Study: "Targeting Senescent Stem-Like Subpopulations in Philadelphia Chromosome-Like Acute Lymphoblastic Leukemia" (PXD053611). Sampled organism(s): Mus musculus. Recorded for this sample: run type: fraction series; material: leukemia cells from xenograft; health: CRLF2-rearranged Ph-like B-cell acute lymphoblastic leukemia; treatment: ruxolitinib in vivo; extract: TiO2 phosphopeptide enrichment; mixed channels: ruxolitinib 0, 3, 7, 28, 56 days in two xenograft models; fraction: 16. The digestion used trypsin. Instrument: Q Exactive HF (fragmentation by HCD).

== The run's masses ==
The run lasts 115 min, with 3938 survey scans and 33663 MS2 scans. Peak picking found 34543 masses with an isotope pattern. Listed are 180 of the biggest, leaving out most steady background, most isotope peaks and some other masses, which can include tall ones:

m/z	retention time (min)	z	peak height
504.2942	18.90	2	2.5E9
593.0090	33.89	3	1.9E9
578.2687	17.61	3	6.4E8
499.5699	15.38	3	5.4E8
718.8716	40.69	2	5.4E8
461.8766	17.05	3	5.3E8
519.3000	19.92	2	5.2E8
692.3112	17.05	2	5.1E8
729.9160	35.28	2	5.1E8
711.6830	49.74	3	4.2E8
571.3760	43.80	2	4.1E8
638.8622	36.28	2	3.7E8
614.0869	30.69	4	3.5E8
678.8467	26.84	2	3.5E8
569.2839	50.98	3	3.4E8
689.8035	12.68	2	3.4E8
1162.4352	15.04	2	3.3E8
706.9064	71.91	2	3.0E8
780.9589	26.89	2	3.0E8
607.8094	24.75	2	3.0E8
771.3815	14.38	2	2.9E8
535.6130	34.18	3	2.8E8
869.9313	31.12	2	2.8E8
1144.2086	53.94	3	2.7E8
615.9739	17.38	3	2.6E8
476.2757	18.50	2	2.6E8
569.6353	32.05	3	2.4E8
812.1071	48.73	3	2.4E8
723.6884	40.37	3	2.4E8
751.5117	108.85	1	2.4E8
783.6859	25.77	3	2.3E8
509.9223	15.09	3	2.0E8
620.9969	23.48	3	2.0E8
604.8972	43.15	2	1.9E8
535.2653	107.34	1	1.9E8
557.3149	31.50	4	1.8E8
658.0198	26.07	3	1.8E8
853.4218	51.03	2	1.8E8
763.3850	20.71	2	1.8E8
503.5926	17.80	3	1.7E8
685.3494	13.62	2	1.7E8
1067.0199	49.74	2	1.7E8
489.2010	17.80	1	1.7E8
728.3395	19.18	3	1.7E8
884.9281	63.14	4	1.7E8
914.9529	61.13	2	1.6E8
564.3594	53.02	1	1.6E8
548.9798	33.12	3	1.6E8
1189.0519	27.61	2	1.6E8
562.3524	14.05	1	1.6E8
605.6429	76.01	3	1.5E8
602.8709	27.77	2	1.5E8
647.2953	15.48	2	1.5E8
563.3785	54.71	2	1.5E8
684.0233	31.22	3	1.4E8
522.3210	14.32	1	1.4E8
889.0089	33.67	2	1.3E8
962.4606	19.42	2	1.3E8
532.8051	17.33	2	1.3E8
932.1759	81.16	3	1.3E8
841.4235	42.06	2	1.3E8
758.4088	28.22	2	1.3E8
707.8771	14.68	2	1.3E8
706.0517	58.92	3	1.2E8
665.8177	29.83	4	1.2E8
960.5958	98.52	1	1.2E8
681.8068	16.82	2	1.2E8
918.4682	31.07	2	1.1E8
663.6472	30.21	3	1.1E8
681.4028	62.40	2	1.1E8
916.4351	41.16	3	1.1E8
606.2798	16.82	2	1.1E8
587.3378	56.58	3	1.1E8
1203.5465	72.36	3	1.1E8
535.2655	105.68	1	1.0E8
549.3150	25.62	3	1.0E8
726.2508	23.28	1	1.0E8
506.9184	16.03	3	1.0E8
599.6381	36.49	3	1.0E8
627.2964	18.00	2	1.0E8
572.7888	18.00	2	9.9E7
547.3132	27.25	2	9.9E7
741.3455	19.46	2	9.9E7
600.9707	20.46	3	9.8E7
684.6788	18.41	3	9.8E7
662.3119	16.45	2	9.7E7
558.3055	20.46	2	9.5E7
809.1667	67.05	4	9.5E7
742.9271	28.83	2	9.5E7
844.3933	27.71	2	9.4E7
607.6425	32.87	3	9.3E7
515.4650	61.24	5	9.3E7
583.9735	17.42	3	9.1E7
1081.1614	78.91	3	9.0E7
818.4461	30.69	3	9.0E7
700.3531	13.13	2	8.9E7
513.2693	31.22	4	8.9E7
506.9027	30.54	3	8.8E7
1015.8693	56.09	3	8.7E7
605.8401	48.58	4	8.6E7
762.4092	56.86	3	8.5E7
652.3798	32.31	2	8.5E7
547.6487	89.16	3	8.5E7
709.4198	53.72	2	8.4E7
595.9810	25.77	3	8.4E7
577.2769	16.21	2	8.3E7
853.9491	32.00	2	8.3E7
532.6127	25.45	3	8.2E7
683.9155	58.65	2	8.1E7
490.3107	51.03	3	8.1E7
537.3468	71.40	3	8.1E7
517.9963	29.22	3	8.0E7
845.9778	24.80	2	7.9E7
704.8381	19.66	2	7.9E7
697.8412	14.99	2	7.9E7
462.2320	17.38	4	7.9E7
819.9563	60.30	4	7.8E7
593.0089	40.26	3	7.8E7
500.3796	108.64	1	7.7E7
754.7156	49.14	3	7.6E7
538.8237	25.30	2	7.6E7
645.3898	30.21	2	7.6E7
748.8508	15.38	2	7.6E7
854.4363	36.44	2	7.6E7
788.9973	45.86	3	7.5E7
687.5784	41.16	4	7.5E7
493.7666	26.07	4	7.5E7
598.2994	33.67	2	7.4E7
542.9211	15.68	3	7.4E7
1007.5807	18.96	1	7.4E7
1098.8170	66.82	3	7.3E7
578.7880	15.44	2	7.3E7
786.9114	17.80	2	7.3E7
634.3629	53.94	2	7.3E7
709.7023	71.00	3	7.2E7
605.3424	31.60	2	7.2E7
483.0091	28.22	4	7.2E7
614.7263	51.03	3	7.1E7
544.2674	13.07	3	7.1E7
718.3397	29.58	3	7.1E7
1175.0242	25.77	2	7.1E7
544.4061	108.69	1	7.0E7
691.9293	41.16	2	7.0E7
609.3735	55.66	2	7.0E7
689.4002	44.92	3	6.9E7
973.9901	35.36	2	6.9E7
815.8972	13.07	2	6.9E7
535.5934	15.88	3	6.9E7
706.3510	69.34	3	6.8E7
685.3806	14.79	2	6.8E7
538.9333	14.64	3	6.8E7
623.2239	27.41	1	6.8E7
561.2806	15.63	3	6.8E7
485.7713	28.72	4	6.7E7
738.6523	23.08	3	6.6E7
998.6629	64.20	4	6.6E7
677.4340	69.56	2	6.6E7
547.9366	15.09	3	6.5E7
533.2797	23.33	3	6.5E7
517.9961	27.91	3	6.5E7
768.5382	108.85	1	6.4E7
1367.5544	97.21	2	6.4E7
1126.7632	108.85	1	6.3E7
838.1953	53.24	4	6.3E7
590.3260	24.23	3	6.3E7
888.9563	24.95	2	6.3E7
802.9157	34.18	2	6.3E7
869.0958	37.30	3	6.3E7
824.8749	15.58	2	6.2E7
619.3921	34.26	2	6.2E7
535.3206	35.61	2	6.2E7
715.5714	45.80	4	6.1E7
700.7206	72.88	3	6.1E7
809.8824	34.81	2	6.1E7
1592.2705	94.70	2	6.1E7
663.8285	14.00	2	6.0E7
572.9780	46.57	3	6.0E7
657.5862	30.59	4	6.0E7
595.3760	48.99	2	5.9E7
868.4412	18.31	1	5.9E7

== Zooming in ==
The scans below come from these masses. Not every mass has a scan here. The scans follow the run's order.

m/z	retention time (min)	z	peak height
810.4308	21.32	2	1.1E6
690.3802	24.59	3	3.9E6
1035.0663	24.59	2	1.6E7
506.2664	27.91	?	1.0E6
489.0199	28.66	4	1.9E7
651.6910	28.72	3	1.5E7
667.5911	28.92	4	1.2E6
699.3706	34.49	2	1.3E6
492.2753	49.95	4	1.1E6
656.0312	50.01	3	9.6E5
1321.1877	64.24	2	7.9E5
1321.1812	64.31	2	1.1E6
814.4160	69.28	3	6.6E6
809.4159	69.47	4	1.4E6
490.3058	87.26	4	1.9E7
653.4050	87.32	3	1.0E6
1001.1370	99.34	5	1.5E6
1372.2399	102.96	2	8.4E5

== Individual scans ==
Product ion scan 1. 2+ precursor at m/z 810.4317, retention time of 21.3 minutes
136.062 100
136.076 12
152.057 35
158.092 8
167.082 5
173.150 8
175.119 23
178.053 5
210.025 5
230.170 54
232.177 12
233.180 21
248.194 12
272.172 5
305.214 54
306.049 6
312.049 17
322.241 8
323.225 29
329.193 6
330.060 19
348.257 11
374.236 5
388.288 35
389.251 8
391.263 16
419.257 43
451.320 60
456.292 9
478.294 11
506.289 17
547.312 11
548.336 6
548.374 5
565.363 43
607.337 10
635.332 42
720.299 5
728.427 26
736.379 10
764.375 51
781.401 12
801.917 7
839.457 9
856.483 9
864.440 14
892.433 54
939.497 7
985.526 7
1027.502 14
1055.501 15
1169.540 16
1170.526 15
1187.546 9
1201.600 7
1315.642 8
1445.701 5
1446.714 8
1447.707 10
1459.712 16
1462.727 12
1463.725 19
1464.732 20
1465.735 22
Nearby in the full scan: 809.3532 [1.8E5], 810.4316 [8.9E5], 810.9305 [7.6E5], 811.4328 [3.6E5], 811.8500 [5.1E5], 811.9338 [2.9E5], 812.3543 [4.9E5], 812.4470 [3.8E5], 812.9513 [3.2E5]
Top hit: [+304.2071]-NSEEQYNK[+304.2071]
Estimated confidence: 99%
Runners-up: nothing close
Ion assignments:
y1: 451.320
y2: 565.363
y3: 728.427
y4: 856.483
y5: 985.526
y7: 1201.600
b1: 419.257
b2: 506.289
b3: 635.332
b4: 764.375
b5: 892.433
b6: 1055.501
b7: 1169.540
y2-NH3: 548.336
y4-NH3: 839.457
a1: 391.263
a2: 478.294
a3: 607.337
a4: 736.379
a5: 864.440
a6: 1027.502
p-NH3++: 801.917
immonium Y: 136.076
tag ion: 305.214

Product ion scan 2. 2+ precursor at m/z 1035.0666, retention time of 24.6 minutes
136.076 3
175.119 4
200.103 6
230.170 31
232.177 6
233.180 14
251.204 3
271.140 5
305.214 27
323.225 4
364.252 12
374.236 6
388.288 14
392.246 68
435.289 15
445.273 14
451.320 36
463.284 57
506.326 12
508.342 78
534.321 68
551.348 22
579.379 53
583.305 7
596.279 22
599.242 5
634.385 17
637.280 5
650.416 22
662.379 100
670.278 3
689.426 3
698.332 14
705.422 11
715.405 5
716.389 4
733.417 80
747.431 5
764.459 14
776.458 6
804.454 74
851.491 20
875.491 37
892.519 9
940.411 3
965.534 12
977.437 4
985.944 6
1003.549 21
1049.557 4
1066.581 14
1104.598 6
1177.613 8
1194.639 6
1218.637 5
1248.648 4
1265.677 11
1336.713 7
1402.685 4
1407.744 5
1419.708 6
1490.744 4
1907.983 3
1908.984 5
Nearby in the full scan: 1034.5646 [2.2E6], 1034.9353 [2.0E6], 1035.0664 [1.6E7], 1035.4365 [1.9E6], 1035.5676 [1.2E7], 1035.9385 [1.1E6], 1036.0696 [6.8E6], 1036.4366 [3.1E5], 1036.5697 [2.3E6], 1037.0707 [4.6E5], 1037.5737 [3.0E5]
Top hit: [+304.2071]-SAAQAAAQTNSNAAGK[+304.2071]
Estimated confidence: 99%
Runners-up: nothing close
Ion assignments:
y1: 451.320
y2: 508.342
y3: 579.379
y4: 650.416
y5: 764.459
y6: 851.491
y7: 965.534
y8: 1066.581
y9: 1194.639
y10: 1265.677
y11: 1336.713
y12: 1407.744
b1: 392.246
b2: 463.284
b3: 534.321
b4: 662.379
b5: 733.417
b6: 804.454
b7: 875.491
b8: 1003.549
b9: 1104.598
b10: 1218.637
b12: 1419.708
b13: 1490.744
y5-NH3: 747.431
y8-NH3: 1049.557
y9-NH3: 1177.613
y10-NH3: 1248.648
b2-H2O: 445.273
b5-H2O: 715.405
b5-NH3: 716.389
b12-NH3: 1402.685
a1: 364.252
a2: 435.289
a3: 506.326
a4: 634.385
a5: 705.422
a6: 776.458
int. AQ: 200.103
int. AAQ: 271.140
tag ion: 305.214

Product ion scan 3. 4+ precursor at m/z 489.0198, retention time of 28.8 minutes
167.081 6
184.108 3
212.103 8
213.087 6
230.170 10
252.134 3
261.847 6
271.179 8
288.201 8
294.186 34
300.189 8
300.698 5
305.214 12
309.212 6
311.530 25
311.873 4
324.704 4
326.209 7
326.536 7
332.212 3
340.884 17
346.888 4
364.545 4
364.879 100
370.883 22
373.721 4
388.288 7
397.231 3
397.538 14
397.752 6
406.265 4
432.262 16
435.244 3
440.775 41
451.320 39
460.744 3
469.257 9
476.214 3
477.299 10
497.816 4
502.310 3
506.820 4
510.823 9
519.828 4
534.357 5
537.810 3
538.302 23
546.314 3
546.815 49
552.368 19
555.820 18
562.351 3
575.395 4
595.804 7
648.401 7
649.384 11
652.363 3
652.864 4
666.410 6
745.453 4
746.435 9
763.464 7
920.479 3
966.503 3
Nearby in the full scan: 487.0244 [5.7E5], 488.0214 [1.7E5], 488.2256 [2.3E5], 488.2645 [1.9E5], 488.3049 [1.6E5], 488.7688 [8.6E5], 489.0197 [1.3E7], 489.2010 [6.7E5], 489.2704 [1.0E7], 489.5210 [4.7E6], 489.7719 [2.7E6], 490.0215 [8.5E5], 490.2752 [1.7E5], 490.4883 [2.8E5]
Top hit: [+304.2071]-RRPPS[+79.9663]PDPNTK[+304.2071]
Estimated confidence: 99%
Runners-up: nothing close
Ion assignments:
y1: 451.320
y2: 552.368
y3: 666.410
y4: 763.464
b2++: 309.212
b4++: 406.265
b4+++: 271.179
b7++: 595.804
b7+++: 397.538
y2-H2O: 534.357
y3-H2O: 648.401
y3-NH3: 649.384
y3-H2O++: 324.704
y4-H2O: 745.453
y4-NH3: 746.435
y4-NH3++: 373.721
b2-NH3++: 300.698
b4-NH3++: 397.752
b5-H3PO4++: 440.775
b7-H3PO4++: 546.815
b9-H3PO4++: 652.363
tag ion: 305.214
b9-H3PO4++ isotope: 652.864

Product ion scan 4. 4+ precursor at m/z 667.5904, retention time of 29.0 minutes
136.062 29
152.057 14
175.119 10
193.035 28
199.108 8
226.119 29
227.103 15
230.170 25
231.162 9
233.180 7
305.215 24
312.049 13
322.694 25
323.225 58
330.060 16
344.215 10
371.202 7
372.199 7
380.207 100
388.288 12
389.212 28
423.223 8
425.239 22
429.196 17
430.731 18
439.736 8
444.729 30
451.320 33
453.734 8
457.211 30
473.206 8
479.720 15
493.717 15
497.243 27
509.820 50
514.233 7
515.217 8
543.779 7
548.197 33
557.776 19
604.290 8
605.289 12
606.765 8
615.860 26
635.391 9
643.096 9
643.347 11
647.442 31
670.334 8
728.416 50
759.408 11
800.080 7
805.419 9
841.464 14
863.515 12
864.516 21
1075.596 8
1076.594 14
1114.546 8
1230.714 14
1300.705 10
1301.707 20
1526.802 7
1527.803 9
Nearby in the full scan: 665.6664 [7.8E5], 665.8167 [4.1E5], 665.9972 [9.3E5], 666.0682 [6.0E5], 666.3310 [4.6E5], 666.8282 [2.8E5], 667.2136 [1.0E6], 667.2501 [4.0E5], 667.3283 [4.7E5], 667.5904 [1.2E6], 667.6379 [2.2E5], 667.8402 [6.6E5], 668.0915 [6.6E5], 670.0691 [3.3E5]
Top hit: [+304.2071]-RNS[+79.9663]DEPEPQPDSQRPVK[+304.2071]
Estimated confidence: 99%
Runners-up: nothing close
Ion assignments:
y1: 451.320
y3: 647.442
y6++: 509.820
y8: 1230.714
y8++: 615.860
y10++: 728.416
y12++: 841.464
b1++: 231.162
b4++: 429.196
b5++: 493.717
b7++: 606.765
b3-H3PO4++: 322.694
b4-H3PO4: 759.408
b4-H3PO4++: 380.207
b5-H3PO4++: 444.729
b7-H3PO4: 1114.546
b7-H3PO4++: 557.776
b9-H3PO4++: 670.334
p-H3PO4++++: 643.096
int. EP-CO: 199.108
int. PQ: 226.119
int. EP: 227.103
int. SQR: 372.199
tag ion: 305.215
p-H3PO4++++ isotope: 643.347

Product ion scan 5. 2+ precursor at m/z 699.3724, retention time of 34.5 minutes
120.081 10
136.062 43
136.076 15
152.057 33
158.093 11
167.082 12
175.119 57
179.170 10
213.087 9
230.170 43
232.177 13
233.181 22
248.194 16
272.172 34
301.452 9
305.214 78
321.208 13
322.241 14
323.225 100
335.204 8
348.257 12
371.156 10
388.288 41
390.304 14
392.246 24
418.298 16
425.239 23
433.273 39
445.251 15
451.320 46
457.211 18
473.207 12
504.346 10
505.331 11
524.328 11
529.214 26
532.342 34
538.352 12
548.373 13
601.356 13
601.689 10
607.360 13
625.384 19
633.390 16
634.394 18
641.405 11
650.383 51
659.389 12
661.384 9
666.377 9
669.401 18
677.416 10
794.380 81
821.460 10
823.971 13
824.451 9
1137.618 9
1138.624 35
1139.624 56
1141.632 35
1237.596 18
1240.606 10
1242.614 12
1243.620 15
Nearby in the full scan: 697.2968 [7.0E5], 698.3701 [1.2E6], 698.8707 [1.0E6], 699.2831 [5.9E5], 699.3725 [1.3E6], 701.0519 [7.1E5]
Top hit: [+304.2071]-IADGYEQAAR
Estimated confidence: 85%
Runners-up: something else (15%)
Ion assignments:
y1: 175.119
y4: 445.251
y7: 794.380
b1: 418.298
b4: 661.384
b5: 824.451
y1-NH3: 158.093
a1: 390.304
a4: 633.390
immonium Y: 136.076
tag ion: 305.214

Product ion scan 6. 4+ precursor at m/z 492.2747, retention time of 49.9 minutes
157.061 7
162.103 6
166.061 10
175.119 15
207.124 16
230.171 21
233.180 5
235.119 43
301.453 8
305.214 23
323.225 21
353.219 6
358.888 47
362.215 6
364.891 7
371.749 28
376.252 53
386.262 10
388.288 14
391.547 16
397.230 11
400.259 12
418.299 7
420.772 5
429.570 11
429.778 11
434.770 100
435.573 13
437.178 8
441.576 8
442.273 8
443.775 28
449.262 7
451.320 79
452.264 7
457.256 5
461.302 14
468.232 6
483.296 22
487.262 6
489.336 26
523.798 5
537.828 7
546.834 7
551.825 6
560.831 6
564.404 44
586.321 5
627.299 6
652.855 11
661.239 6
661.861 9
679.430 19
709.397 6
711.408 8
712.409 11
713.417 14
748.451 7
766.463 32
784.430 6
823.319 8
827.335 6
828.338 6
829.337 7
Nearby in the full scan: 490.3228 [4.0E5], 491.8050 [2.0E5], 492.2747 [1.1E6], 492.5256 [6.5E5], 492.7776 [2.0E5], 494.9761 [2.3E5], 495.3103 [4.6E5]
Top hit: [+304.2071]-ALPRGS[+79.9663]PHSDLK[+304.2071]
Estimated confidence: 99%
Runners-up: nothing close
Ion assignments:
y1: 451.320
y2: 564.404
y3: 679.430
y4: 766.463
y5++: 452.264
b1: 376.252
b2: 489.336
b4++: 371.749
b5++: 400.259
b10+++: 468.232
y4-H2O: 748.451
b6-H3PO4++: 434.770
b7-H3PO4++: 483.296
b8-H3PO4++: 551.825
b10-H3PO4++: 652.855
b11-H3PO4++: 709.397
int. PH-CO: 207.124
int. PH: 235.119
int. PHSD: 437.178
tag ion: 305.214

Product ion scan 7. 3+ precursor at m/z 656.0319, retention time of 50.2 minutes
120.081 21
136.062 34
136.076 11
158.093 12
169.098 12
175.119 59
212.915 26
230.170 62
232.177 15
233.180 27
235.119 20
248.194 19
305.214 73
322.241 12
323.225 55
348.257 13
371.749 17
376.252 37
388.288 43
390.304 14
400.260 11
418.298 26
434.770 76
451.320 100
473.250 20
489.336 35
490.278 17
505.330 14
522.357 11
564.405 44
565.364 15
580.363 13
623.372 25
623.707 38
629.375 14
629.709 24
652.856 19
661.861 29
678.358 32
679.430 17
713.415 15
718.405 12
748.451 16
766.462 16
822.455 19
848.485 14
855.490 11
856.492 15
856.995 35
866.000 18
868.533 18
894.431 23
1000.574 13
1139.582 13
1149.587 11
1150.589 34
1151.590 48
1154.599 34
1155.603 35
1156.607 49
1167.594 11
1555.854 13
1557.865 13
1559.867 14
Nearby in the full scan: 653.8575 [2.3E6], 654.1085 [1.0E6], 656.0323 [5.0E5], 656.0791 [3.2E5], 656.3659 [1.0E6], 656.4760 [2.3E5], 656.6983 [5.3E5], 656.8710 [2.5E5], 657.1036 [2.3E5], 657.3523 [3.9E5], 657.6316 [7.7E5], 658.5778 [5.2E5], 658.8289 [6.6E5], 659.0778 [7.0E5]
The same neutral mass as scan 6, in a different charge state and at about the same time. Recurring here: that scan's b1, b2, b4++, b5++, y1, y2, y3 and y4.
Top hit: [+304.2071]-ALPRGS[+79.9663]PHSDLK[+304.2071]
Estimated confidence: 99%
Runners-up: nothing close
Ion assignments:
y1: 451.320
y2: 564.405
y3: 679.430
y4: 766.462
y6: 1000.574
b1: 376.252
b2: 489.336
b4++: 371.749
b5++: 400.260
y4-H2O: 748.451
b6-H3PO4: 868.533
b6-H3PO4++: 434.770
b10-H3PO4++: 652.856
a1: 348.257
p-H3PO4+++: 623.372
tag ion: 305.214
p-H3PO4+++ isotope: 623.707

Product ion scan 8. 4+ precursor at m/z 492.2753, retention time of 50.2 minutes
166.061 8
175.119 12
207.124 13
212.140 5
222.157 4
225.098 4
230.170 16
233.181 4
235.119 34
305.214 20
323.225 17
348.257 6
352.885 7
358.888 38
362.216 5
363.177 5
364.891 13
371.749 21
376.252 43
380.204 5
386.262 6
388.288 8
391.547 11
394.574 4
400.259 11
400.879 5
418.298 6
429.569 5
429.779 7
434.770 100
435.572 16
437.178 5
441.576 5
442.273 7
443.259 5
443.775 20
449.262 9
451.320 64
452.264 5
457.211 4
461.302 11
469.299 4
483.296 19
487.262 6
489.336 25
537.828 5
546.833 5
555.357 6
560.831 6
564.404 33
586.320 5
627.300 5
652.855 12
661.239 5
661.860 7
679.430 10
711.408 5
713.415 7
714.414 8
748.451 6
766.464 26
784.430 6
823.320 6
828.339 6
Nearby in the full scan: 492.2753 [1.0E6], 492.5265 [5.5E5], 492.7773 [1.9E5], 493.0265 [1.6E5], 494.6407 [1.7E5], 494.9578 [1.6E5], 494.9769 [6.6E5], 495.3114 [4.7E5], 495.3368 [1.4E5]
The same neutral mass as scan 7, in a different charge state and at about the same time. Shared peaks include that scan's b1, b2, b4++, b5++, y1, y2, y3 and y4.
Top hit: [+304.2071]-ALPRGS[+79.9663]PHSDLK[+304.2071]
Estimated confidence: 99%
Runners-up: nothing close
Ion assignments:
y1: 451.320
y2: 564.404
y3: 679.430
y4: 766.464
y5++: 452.264
b1: 376.252
b2: 489.336
b4++: 371.749
b5++: 400.259
b8+++: 400.879
y4-H2O: 748.451
y5-H2O++: 443.259
b6-H3PO4++: 434.770
b7-H3PO4++: 483.296
b10-H3PO4++: 652.855
a1: 348.257
int. PH-CO: 207.124
int. HS: 225.098
int. PH: 235.119
int. PHSD: 437.178
tag ion: 305.214

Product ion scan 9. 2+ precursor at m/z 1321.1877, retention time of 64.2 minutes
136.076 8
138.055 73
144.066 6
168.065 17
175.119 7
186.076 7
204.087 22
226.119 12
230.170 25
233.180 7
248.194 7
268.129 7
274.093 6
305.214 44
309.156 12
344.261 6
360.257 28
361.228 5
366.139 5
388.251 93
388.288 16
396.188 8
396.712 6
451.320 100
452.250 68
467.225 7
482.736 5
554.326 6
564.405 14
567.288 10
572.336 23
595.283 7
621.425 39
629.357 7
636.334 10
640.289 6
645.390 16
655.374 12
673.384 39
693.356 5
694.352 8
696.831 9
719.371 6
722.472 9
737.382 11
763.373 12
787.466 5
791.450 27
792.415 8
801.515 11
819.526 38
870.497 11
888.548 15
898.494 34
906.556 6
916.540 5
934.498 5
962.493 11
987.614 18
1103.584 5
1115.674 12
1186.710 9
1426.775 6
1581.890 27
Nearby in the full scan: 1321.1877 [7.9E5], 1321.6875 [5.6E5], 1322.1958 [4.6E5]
Top hit: [+304.2071]-M[+15.9949]PSTPQPPNSAGAVS[+79.9663]PTGIK[+304.2071]
Estimated confidence: 99%
Runners-up: nothing close
Ion assignments:
y1: 451.320
y2: 564.405
y3: 621.425
y4: 722.472
y5: 819.526
b1: 452.250
b3: 636.334
b4: 737.382
b6: 962.493
y5-H2O: 801.515
y6-H3PO4: 888.548
y7-H3PO4: 987.614
y9-H3PO4: 1115.674
y10-H3PO4: 1186.710
y14-H3PO4: 1581.890
y14-H3PO4++: 791.450
b3-CH4SO: 572.336
b4-CH4SO: 673.384
b4-H2O: 719.371
b6-CH4SO: 898.494
a6: 934.498
int. PPN: 309.156
int. PPNS: 396.188
int. PPNSA: 467.225
tag ion: 305.214

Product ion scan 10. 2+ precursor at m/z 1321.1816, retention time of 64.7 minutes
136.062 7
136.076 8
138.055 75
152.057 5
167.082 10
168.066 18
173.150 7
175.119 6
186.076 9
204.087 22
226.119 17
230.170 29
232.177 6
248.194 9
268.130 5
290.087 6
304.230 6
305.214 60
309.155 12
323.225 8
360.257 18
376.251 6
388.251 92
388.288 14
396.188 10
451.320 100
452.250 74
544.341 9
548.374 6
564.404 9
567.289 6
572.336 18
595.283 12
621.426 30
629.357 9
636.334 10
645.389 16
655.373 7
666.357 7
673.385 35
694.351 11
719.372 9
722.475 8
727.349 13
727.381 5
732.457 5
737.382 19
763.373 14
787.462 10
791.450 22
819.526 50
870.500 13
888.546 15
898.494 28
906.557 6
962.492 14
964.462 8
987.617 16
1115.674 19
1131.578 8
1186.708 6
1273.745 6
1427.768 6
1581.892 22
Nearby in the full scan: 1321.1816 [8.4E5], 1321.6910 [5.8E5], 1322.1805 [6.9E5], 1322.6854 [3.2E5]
The same precursor as scan 9 and at about the same time. The peaks in common include scan 9's b3, b4, b6, y1, y2, y3, y4 and y5.
Top hit: [+304.2071]-M[+15.9949]PSTPQPPNSAGAVS[+79.9663]PTGIK[+304.2071]
Estimated confidence: 99%
Runners-up: nothing close
Ion assignments:
y1: 451.320
y2: 564.404
y3: 621.426
y4: 722.475
y5: 819.526
b1: 452.250
b3: 636.334
b4: 737.382
b6: 962.492
y6-H3PO4: 888.546
y7-H3PO4: 987.617
y9-H3PO4: 1115.674
y10-H3PO4: 1186.708
y11-H3PO4: 1273.745
y14-H3PO4: 1581.892
y14-H3PO4++: 791.450
b3-CH4SO: 572.336
b4-CH4SO: 673.385
b4-H2O: 719.372
b6-CH4SO: 898.494
int. PPN: 309.155
int. PPNS: 396.188
tag ion: 305.214

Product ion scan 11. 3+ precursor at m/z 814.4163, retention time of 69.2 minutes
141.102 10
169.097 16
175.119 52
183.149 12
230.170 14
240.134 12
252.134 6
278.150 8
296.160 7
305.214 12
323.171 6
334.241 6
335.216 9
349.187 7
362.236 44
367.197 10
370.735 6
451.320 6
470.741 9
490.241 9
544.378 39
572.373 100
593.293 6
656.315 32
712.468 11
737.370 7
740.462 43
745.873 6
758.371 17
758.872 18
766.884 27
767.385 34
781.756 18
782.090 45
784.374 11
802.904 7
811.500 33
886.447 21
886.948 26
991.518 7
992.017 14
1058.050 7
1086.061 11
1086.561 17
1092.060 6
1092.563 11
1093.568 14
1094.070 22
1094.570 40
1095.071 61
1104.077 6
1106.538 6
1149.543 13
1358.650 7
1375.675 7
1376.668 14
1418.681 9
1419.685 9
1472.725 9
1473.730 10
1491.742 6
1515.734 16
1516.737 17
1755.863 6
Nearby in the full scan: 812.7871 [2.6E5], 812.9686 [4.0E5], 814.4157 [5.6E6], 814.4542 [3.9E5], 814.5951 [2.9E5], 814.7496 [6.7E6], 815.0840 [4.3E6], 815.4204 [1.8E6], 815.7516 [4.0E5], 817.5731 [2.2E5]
Top hit: [+304.2071]-GPLPAAPPTAPERQPS[+79.9663]WER
Estimated confidence: 99%
Runners-up: nothing close
Ion assignments:
y1: 175.119
y3: 490.241
b1: 362.236
b3: 572.373
b5: 740.462
b6: 811.500
y5-H3PO4: 656.315
y6-H3PO4: 784.374
y7-H3PO4++: 470.741
y13-H3PO4++: 766.884
y16-H3PO4++: 886.447
y18-H3PO4++: 991.518
a1: 334.241
a3: 544.378
a5: 712.468
p-H3PO4+++: 781.756
int. PA-CO: 141.102
int. PA: 169.097
int. PAA: 240.134
int. PPT-H2O: 278.150
int. PPT: 296.160
int. APPT: 367.197
int. PPTAPE: 593.293
tag ion: 305.214
y13-H3PO4++ isotope: 767.385
p-H3PO4+++ isotope: 782.090
y16-H3PO4++ isotope: 886.948
y18-H3PO4++ isotope: 992.017

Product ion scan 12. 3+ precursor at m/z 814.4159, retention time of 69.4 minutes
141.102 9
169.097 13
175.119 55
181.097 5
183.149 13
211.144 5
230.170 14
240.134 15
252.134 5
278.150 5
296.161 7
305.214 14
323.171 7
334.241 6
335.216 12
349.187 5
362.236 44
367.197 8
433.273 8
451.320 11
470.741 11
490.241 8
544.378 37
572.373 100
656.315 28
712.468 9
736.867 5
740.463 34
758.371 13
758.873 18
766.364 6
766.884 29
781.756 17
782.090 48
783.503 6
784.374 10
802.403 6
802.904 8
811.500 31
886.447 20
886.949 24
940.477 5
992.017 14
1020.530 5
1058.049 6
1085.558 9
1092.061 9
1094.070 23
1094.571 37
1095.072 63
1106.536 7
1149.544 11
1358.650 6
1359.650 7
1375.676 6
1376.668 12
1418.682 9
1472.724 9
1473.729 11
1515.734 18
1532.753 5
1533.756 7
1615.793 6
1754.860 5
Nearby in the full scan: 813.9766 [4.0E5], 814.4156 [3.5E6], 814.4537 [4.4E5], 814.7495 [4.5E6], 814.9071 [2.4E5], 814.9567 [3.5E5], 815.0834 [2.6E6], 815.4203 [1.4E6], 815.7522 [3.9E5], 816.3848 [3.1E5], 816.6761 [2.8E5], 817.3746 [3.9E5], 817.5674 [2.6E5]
The same precursor as scan 11 and at about the same time. Shared peaks include that scan's b1, b3, b5, b6, y1 and y3.
Top hit: [+304.2071]-GPLPAAPPTAPERQPS[+79.9663]WER
Estimated confidence: 99%
Runners-up: nothing close
Ion assignments:
y1: 175.119
y3: 490.241
b1: 362.236
b3: 572.373
b5: 740.463
b6: 811.500
y5-H3PO4: 656.315
y6-H3PO4: 784.374
y7-H3PO4: 940.477
y7-H3PO4++: 470.741
y13-H3PO4: 1532.753
y13-H3PO4++: 766.884
y14-H3PO4++: 802.403
y16-H3PO4++: 886.447
a1: 334.241
a3: 544.378
a5: 712.468
a6: 783.503
p-H3PO4+++: 781.756
int. PA-CO: 141.102
int. PA: 169.097
int. PL-CO: 183.149
int. PL: 211.144
int. PAA: 240.134
int. PPT-H2O: 278.150
int. PPT: 296.161
int. APPT: 367.197
tag ion: 305.214
y14-H3PO4++ isotope: 802.904
y16-H3PO4++ isotope: 886.949
y13-H3PO4 isotope: 1533.756

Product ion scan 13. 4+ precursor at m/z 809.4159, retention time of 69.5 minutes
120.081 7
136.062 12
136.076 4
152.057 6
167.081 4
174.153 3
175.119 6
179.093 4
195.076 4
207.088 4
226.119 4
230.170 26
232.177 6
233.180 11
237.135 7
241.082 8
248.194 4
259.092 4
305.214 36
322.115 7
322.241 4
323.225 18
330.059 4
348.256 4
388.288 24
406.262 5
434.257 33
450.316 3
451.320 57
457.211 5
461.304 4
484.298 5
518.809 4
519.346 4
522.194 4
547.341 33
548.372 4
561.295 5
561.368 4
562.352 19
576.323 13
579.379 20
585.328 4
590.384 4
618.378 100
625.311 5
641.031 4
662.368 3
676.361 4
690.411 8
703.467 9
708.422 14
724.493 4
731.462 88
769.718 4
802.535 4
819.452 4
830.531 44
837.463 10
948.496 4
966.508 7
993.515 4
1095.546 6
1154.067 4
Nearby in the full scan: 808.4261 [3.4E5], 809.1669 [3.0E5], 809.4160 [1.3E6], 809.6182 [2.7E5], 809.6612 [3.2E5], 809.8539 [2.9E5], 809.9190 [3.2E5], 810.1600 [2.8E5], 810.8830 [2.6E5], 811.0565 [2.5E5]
Top hit: none found

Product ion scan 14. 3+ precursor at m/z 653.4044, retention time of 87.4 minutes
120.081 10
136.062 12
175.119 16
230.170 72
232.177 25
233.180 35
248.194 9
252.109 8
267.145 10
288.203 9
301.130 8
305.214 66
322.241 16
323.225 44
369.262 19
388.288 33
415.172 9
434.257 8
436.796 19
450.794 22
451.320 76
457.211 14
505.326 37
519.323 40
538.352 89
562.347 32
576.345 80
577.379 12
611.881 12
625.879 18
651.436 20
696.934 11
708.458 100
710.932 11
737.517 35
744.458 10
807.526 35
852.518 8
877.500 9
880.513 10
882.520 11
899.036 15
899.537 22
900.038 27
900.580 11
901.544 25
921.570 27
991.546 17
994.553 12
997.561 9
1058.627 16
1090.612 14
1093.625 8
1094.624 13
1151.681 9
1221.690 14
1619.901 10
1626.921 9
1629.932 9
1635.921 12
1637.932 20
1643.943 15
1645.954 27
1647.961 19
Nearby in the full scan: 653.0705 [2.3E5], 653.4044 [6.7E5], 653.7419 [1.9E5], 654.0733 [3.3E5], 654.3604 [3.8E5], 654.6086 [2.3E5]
Top hit: [+304.2071]-K[+304.2071]YHNVGLSK[+304.2071]
Estimated confidence: 99%
Runners-up: nothing close
Ion assignments:
y1: 451.320
y2: 538.352
y3: 651.436
y4: 708.458
y5: 807.526
y6: 921.570
y7: 1058.627
y8: 1221.690
b1: 737.517
b1++: 369.262
b2: 900.580
b2++: 450.794
b3++: 519.323
b4: 1151.681
b4++: 576.345
b5++: 625.879
b7++: 710.932
int. HN: 252.109
int. YH: 301.130
int. YHN: 415.172
tag ion: 305.214

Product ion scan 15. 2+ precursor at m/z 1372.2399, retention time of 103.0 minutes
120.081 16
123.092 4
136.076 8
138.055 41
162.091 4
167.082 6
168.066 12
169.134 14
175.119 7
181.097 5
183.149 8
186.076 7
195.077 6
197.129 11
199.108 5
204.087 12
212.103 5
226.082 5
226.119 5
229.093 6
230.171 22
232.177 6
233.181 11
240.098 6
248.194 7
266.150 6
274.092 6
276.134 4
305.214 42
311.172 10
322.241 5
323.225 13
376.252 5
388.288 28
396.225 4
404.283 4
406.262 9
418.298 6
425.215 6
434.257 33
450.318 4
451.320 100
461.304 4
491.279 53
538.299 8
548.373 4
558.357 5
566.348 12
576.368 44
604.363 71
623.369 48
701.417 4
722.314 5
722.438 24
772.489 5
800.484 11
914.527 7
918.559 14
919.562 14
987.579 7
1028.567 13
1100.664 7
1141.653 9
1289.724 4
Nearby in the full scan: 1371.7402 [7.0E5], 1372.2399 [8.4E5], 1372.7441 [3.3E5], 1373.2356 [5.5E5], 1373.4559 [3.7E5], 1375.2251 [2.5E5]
Top hit: [+304.2071]-EGLPVNNIFQQIS[+79.9663]PVVGDK[+304.2071] via the M+1 peak
Estimated confidence: 95%
Runners-up: nothing close
Ion assignments:
y1: 451.320
y2: 566.348
y3: 623.369
y4: 722.438
y6: 918.559
b1: 434.257
b2: 491.279
b3: 604.363
b4: 701.417
b5: 800.484
b6: 914.527
b7: 1028.567
b8: 1141.653
y7-H3PO4: 987.579
y8-H3PO4: 1100.664
a1: 406.262
a3: 576.368
a5: 772.489
int. PV-CO: 169.134
int. PV: 197.129
int. NN: 229.093
int. FQ: 276.134
int. PVN: 311.172
int. PVNN: 425.215
int. PVNNI: 538.299
immonium F: 120.081
tag ion: 305.214
y6 isotope: 919.562

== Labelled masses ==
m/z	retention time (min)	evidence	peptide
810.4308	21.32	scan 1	[+304.2071]-NSEEQYNK[+304.2071]
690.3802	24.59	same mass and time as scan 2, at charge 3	[+304.2071]-SAAQAAAQTNSNAAGK[+304.2071]
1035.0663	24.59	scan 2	[+304.2071]-SAAQAAAQTNSNAAGK[+304.2071]
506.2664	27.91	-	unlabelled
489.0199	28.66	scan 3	[+304.2071]-RRPPS[+79.9663]PDPNTK[+304.2071]
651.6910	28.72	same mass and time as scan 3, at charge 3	[+304.2071]-RRPPS[+79.9663]PDPNTK[+304.2071]
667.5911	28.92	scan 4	[+304.2071]-RNS[+79.9663]DEPEPQPDSQRPVK[+304.2071]
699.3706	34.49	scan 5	[+304.2071]-IADGYEQAAR
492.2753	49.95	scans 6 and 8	[+304.2071]-ALPRGS[+79.9663]PHSDLK[+304.2071]
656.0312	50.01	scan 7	[+304.2071]-ALPRGS[+79.9663]PHSDLK[+304.2071]
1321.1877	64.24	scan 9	[+304.2071]-M[+15.9949]PSTPQPPNSAGAVS[+79.9663]PTGIK[+304.2071]
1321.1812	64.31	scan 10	[+304.2071]-M[+15.9949]PSTPQPPNSAGAVS[+79.9663]PTGIK[+304.2071]
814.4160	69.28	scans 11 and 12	[+304.2071]-GPLPAAPPTAPERQPS[+79.9663]WER
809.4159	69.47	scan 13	unlabelled
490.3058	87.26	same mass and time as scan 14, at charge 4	[+304.2071]-K[+304.2071]YHNVGLSK[+304.2071]
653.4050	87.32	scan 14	[+304.2071]-K[+304.2071]YHNVGLSK[+304.2071]
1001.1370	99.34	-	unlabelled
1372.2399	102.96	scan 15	[+304.2071]-EGLPVNNIFQQIS[+79.9663]PVVGDK[+304.2071] via the M+1 peak